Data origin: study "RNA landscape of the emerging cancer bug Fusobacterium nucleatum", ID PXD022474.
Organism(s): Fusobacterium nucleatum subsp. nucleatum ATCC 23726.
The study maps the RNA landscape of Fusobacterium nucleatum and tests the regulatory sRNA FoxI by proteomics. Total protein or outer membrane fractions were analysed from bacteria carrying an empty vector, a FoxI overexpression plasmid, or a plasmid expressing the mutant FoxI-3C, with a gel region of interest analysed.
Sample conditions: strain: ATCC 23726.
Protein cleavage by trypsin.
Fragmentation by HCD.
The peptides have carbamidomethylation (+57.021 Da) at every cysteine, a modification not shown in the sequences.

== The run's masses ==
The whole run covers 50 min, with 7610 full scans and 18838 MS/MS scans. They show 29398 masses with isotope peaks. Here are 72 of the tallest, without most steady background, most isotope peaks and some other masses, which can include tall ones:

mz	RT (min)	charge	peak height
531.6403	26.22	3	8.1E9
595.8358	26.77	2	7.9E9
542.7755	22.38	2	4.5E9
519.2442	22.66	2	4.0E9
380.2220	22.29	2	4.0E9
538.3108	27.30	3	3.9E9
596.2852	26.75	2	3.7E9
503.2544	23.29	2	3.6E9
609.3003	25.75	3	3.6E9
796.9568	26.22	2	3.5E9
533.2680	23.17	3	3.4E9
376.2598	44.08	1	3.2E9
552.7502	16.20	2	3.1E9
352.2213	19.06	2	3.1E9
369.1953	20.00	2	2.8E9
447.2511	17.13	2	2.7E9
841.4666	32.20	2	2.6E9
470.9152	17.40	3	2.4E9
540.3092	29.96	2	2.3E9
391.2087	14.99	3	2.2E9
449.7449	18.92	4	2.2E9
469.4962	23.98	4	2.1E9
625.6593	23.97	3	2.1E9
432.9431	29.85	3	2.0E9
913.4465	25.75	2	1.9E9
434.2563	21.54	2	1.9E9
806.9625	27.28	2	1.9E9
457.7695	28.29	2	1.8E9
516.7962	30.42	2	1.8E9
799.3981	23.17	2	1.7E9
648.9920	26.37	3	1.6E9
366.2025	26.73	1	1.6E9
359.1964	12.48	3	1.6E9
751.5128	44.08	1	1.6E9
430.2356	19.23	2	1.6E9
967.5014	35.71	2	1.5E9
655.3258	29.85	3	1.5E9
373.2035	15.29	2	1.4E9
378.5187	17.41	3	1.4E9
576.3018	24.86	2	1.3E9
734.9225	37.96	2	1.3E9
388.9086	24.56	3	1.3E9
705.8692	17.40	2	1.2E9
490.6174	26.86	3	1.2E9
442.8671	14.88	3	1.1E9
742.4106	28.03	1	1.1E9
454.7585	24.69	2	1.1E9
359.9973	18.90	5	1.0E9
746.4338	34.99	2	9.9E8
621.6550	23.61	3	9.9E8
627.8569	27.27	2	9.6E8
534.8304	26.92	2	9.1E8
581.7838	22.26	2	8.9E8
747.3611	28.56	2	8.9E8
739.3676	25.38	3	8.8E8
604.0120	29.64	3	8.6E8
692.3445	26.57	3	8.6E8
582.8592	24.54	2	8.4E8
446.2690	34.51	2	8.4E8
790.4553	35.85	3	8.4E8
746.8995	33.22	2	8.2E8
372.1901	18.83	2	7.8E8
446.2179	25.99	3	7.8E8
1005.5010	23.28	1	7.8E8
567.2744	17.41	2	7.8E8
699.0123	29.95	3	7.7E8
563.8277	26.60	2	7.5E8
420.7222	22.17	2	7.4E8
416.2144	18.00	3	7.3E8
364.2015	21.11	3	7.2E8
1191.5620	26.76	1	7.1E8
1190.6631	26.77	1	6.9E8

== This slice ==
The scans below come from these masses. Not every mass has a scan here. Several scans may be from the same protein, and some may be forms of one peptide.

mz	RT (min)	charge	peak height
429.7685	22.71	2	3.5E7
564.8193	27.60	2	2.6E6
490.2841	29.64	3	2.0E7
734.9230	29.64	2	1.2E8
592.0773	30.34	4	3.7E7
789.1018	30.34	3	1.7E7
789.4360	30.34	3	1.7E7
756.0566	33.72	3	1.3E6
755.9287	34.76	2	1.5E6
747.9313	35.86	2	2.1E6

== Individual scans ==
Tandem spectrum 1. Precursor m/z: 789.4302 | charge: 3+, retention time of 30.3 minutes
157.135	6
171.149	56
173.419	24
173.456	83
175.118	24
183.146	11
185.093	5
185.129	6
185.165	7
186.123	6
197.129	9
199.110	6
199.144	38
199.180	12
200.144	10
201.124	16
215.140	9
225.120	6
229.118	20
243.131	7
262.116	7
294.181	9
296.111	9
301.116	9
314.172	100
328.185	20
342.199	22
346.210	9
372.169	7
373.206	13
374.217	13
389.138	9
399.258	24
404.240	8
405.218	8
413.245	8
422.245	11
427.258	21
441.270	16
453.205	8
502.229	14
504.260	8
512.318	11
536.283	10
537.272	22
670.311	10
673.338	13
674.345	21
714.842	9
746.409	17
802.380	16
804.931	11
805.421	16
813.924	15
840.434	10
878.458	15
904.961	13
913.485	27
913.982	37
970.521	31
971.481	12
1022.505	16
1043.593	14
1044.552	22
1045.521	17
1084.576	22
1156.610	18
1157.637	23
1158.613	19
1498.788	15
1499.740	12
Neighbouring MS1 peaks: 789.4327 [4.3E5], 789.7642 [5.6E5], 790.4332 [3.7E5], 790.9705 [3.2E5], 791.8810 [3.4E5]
Suggested sequence: none found

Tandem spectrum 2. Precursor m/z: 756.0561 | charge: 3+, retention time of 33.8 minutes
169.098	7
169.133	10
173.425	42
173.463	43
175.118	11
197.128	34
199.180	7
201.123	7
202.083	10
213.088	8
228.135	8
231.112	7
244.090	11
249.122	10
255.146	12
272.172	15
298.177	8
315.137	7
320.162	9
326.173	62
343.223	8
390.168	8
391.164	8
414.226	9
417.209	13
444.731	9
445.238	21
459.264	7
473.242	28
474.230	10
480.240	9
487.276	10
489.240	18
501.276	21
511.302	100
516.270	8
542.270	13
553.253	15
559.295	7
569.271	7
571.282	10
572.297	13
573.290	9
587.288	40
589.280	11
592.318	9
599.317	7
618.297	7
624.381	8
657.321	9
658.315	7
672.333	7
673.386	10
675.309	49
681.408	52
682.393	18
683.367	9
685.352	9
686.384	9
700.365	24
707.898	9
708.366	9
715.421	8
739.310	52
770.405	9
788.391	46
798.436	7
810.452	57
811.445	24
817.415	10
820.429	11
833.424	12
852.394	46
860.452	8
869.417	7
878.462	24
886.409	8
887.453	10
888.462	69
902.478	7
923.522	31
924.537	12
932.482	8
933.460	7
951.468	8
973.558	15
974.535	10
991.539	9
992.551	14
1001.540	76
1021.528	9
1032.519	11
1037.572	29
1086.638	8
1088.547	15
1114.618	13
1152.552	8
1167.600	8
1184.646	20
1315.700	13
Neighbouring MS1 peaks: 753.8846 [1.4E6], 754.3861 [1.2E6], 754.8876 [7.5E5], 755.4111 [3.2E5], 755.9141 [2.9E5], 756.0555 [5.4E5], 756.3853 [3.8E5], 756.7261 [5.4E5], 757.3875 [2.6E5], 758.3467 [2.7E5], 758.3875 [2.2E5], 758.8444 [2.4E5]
Suggested sequence: SELRYPAAIISNVLGEGM[Oxidation]SSR - 0.90
Explained peaks: b9 1001.540, b8 888.462, y7 739.310, y7-CH4SO 675.309, y8-CH4SO 788.391, y8 852.394, b9^2+ 501.276, b11-NH3 1184.646, y5-CH4SO 489.240, b12 1315.700, b10 1114.618, y1 175.118, b7 817.415, b11-H2O^2+ 592.318, b8^2+ 444.731, b13^2+ 707.898, y11 1152.552, y9 951.468, a10 1086.638, y9-H2O 933.460

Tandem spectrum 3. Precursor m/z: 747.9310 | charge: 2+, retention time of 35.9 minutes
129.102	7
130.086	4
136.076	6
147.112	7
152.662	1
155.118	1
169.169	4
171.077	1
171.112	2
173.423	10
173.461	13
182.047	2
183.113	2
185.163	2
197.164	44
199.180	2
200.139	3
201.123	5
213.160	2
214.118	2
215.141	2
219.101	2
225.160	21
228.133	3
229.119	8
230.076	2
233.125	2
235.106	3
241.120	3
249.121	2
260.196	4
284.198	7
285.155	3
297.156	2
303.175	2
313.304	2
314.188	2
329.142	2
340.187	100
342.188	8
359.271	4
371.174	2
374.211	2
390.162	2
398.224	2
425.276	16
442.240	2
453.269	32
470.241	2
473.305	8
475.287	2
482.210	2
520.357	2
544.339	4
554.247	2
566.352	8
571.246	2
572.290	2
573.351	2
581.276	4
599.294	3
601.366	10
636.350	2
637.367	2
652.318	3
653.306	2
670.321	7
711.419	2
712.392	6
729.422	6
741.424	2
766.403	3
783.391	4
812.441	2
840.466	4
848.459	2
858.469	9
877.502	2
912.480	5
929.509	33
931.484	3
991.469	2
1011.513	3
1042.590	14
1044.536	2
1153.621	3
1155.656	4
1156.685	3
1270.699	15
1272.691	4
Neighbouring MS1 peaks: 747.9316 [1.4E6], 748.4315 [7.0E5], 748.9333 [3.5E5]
Suggested sequence: [Delta:H(2)C(2)]-VVDLIAEQGANVIK - 0.85 / other - 0.15
Explained peaks: b3 340.187, a2 197.164, y9 929.509, b4 453.269, b2 225.160, a4 425.276, y12 1270.699, y10 1042.590, y6 601.366, y8 858.469, int DL 229.119, b5 566.352, y4 473.305, y1-H2O 129.102, y1 147.112, y7 729.422, y7-NH3 712.392, int DL-CO 201.123, y9-NH3 912.480, y5 544.339, y2 260.196, y11 1155.656, y1-NH3 130.086, y3 359.271, y8-H2O 840.466, int ANV 285.155, int VI-CO 185.163, int NV 214.118, int VI 213.160, int AEQ 329.142

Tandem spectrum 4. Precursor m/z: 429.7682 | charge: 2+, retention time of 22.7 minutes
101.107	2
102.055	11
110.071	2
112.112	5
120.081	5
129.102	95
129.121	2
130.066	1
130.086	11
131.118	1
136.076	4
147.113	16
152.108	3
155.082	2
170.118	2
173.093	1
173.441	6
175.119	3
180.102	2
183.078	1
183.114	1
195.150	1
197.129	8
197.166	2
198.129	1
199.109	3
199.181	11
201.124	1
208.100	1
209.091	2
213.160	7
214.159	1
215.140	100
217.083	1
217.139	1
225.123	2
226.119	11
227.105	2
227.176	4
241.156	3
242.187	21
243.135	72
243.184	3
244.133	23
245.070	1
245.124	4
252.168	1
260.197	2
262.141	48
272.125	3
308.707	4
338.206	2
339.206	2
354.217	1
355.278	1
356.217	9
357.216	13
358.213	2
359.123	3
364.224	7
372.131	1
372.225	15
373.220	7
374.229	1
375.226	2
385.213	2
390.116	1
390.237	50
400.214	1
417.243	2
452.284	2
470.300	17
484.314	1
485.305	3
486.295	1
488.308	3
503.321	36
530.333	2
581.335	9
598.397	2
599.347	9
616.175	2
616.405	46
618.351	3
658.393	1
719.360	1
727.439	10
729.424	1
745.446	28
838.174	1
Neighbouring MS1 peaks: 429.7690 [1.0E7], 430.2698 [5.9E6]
Suggested sequence: LELLKDK - 0.90
Explained peaks: a2 215.140, y1-H2O 129.102, b2 243.135, y3 390.237, y2 262.141, y5 616.405, y4 503.321, y6 745.446, y2-H2O 244.133, int LK 242.187, int LLKD 470.300, y1 147.113, y3-H2O 372.225, int LKD 357.216, y1-NH3 130.086, imm. E 102.055, int LL-CO 199.181, y6-H2O 727.439, b3 356.217, y6-H2O^2+ 364.224, int LL 227.176, y5^2+ 308.707, y4-H2O 485.305, y5-H2O 598.397, imm. K 101.107, b2-H2O 225.123, b3-H2O 338.206, y4^2+ 252.168, int ELLK 484.314, y4-NH3 486.295

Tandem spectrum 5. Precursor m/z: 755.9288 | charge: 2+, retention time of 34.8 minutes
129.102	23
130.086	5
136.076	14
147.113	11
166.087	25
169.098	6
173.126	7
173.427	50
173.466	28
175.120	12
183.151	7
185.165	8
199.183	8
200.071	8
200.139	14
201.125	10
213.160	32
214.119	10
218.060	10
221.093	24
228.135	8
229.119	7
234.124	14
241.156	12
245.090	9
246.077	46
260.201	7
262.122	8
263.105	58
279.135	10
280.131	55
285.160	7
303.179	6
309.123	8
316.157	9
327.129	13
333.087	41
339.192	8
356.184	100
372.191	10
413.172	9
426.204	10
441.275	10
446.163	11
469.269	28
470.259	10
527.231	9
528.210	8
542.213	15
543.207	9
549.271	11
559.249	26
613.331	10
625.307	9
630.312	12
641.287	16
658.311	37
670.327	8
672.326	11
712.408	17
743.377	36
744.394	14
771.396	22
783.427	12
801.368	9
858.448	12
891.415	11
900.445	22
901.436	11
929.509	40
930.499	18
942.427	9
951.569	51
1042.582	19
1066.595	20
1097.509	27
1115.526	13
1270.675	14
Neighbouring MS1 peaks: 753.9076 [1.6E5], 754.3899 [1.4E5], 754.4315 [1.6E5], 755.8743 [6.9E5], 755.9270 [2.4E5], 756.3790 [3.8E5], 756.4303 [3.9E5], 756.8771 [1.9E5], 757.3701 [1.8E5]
Suggested sequence: [Acetyl]-VVDLIAEQGANVIK - 0.40 / other - 0.60
Explained peaks: b3 356.184, y9 929.509, a2 213.160, b4 469.269, y1-H2O 129.102, y10 1042.582, y7-NH3 712.408, y12 1270.675, b2 241.156, y1 147.113, a4 441.275, y2 260.201, y1-NH3 130.086

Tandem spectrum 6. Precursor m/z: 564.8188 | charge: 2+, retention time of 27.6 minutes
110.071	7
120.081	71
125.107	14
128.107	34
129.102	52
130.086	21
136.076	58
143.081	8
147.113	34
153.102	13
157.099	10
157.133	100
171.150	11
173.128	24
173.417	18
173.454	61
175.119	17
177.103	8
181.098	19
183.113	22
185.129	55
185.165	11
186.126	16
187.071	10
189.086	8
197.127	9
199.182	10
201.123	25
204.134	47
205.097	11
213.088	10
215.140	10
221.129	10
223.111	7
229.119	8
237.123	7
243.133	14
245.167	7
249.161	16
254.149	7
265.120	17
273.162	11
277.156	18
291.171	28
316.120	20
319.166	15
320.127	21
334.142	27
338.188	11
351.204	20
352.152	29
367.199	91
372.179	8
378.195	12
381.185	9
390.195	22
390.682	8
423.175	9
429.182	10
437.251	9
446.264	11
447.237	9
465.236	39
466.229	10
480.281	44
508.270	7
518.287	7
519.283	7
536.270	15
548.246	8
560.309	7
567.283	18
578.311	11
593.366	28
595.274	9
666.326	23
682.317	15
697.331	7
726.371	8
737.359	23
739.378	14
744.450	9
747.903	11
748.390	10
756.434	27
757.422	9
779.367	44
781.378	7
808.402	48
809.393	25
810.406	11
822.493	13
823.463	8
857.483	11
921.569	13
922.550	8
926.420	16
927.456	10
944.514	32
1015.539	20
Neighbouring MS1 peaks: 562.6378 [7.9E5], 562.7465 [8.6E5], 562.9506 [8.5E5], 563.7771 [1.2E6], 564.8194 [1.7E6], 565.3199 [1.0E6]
Suggested sequence: LASTYIIYGK - 0.99
Explained peaks: a2 157.133, y3 367.199, imm. Y 136.076, b2 185.129, y1-H2O 129.102, y2 204.134, y4 480.281, int STYI 465.236, y1 147.113, y8 944.514, int STY 352.152, y5 593.366, int STY-H2O 334.142, y6 756.434, y1-NH3 130.086, y9 1015.539, b5 536.270, y7 857.483, b3-H2O 254.149, y9^2+ 508.270

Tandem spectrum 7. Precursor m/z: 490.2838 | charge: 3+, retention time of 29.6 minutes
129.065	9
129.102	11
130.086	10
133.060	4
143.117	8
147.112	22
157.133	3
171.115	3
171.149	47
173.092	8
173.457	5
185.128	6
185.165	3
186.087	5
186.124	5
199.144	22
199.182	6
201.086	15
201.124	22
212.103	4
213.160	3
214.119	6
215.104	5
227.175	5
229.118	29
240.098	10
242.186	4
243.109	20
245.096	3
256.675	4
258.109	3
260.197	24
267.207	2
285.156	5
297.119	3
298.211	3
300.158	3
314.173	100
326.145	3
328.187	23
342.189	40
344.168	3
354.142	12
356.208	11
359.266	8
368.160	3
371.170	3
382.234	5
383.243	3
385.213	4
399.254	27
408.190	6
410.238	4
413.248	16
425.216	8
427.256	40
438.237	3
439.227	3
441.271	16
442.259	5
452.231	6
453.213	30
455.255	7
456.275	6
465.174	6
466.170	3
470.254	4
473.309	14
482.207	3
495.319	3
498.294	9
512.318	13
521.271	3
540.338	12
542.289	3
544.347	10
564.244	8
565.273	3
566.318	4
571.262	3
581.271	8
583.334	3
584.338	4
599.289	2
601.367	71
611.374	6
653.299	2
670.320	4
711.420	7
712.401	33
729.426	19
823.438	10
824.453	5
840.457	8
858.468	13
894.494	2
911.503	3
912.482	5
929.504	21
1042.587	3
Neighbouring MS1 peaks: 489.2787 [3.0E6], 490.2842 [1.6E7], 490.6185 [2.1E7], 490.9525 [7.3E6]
Relative to scan 3, the neutral mass is about 26.02 Da lighter. The peaks in common include scan 3's y3, y4, y5, y6, y7, y8, y9 and y10. Shifted by that mass: scan 3's b2 to 199.144, b3 to 314.173, b4 to 427.256, b5 to 540.338.
Suggested sequence: VVDLIAEQGANVIK - 0.99
Explained peaks: b3 314.173, y6 601.367, a2 171.149, b4 427.256, y7-NH3 712.401, int DL 229.118, y2 260.197, int VDL 328.187, int DL-CO 201.124, b2 199.144, y1 147.112, y9 929.504, int GAN 243.109, y7 729.426, int VDLI 441.271, int AE 201.086, y4 473.309, y8 858.468, b5 540.338, y1-H2O 129.102, y5 544.347, y1-NH3 130.086, int EQ-H2O 240.098, int GA 129.065, int AE-CO 173.092, y3 359.266, y8-H2O 840.457, int LI-CO 199.182, b6 611.374, int NV 214.119, int IA 185.128, int QG 186.087, int LI 227.175, y9-NH3 912.482, int ANV 285.156, int VD 215.104, int NV-CO 186.124, y2-H2O 242.186, y6-NH3 584.338, y10 1042.587, int VI-CO 185.165, int VI 213.160, int LIA 298.211, int IA-CO 157.133, int EQ 258.109, int QGAN 371.170, y9-H2O 911.503

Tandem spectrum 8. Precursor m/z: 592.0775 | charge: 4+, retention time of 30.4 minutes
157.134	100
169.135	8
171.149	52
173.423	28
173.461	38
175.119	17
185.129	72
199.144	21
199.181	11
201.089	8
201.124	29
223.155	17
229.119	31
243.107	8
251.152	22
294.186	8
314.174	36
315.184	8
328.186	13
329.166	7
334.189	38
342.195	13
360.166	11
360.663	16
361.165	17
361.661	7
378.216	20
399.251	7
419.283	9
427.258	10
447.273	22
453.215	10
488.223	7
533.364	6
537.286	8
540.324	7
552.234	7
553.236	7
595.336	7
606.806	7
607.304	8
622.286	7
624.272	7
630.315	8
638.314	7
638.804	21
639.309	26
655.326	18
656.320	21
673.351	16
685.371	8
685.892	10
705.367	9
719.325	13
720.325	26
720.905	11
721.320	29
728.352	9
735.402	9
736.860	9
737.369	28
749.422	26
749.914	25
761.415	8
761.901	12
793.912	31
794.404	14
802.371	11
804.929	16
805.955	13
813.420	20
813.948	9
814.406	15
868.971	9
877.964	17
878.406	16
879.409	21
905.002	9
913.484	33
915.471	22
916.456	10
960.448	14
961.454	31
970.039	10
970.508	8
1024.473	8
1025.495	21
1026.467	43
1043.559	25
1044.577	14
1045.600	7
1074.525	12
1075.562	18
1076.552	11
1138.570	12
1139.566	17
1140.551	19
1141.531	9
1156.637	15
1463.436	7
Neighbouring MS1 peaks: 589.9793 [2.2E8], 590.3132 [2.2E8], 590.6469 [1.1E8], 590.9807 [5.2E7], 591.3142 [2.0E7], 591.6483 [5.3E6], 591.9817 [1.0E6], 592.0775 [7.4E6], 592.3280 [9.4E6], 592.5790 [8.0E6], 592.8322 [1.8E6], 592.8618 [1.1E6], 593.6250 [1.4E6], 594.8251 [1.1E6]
Compared with scan 7, this peptide measures about 896.45 Da heavier. The peaks in common include scan 7's b2, b3 and b4. Moved by the same mass: scan 7's y1 to 1043.559 (y8 here), y2 to 1156.637 (y9 here).
Suggested sequence: VVDLIAEQGANVIKLEHNQFK - 0.99
Explained peaks: a2 171.149, b3 314.174, y16^2+ 913.484, y13^2+ 749.422, y8 1043.559, y7 915.471, y5-NH3 656.320, b2 199.144, y19-NH3^2+ 1075.562, y15^2+ 877.964, y14-NH3^2+ 804.929, y5 673.351, y9 1156.637, int VDL 328.186, y12^2+ 720.905, y6 802.371, b4 427.258, y17^2+ 970.039, y15-H2O^2+ 868.971, y11^2+ 685.371, y2 294.186

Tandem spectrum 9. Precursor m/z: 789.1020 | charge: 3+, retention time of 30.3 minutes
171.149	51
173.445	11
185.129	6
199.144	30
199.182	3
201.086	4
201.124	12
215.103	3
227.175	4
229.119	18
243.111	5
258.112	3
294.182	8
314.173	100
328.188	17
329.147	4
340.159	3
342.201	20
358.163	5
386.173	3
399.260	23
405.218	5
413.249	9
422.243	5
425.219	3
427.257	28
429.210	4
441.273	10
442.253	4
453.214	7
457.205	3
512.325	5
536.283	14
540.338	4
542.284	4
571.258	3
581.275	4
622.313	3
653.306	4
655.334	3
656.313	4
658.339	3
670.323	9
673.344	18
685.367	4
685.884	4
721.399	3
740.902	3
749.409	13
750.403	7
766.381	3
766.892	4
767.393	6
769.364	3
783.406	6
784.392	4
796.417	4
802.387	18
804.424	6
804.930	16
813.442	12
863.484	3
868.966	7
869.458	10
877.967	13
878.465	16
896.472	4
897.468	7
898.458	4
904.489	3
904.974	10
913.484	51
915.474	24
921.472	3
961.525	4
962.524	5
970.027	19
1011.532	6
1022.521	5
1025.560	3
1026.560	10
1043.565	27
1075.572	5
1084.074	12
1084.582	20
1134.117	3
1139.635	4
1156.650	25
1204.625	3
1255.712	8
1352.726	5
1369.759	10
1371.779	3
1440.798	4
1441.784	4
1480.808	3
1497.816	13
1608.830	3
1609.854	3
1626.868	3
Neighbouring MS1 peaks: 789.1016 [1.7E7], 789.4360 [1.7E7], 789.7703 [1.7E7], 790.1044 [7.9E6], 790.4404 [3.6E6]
Same neutral mass as scan 8, in a different charge state and at about the same time. Shared peaks include that scan's y6, y7, y8, y9, y13^2+, y15^2+, y16^2+ and y17^2+.
Suggested sequence: VVDLIAEQGANVIKLEHNQFK - 0.99
Explained peaks: b3 314.173, a2 171.149, y16^2+ 913.484, b2 199.144, b4 427.257, y8 1043.565, y9 1156.650, y7 915.474, a4 399.260, int DLI 342.201, y19^2+ isotope 1084.582, y17^2+ 970.027, y5 673.344, int DL 229.119, y6 802.387, int VDL 328.188, y14-NH3^2+ 804.930, y15^2+ isotope 878.465, y4 536.283, y13 1497.816, y13^2+ 749.409, y15^2+ 877.967, int DL-CO 201.124, y19^2+ 1084.074, y14^2+ 813.442, y16-NH3^2+ 904.974, y15-NH3^2+ 869.458, y11 1369.759, int VDLI 441.273, y18^2+ 1026.560, y10 1255.712, y2 294.182, y7-H2O 897.468, y15-H2O^2+ 868.966, int IA 185.129, int NQ 243.111, y3-NH3 405.218, y3 422.243, y19-NH3^2+ 1075.572, y11-NH3 1352.726, y7-NH3 898.458, y5-NH3 656.313, int AE 201.086, y9-NH3 1139.635, b5 540.338, y12 1440.798, y17-NH3^2+ 961.525, int AEQ 329.147, int LI 227.175, y13-NH3^2+ 740.902, y14-NH3 1608.830, y8-H2O 1025.560, int LI-CO 199.182, int VD 215.103, y16-H2O^2+ 904.489, y13-NH3 1480.808

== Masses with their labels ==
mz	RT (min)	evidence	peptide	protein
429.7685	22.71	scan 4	LELLKDK	-
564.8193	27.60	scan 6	LASTYIIYGK	Peptidase M16 inactive domain protein (D5RAC9)
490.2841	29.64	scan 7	VVDLIAEQGANVIK	ilvA
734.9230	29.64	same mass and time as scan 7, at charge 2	VVDLIAEQGANVIK	ilvA
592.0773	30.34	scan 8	VVDLIAEQGANVIKLEHNQFK	ilvA
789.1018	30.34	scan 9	VVDLIAEQGANVIKLEHNQFK	ilvA
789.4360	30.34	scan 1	unknown	-
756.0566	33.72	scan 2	SELRYPAAIISNVLGEGM[Oxidation]SSR	Peptidase M16 inactive domain protein (D5RAC9)
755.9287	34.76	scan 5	[Acetyl]-VVDLIAEQGANVIK (only a guess)	ilvA, if the peptide is right
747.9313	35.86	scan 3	[Delta:H(2)C(2)]-VVDLIAEQGANVIK	ilvA

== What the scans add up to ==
- Scans 2 and 6: 2 peptides of Peptidase M16 inactive domain protein (HMPREF0397_0164, D5RAC9). These scans cover residues 251-271 and 359-368 of its 408 residues.
- Scans 3, 7, 8 and 9: 2 peptides of threonine ammonia-lyase (ilvA, D5RDB3). These scans cover residues 340-360 of its 404 residues. Scan 5 may belong here too.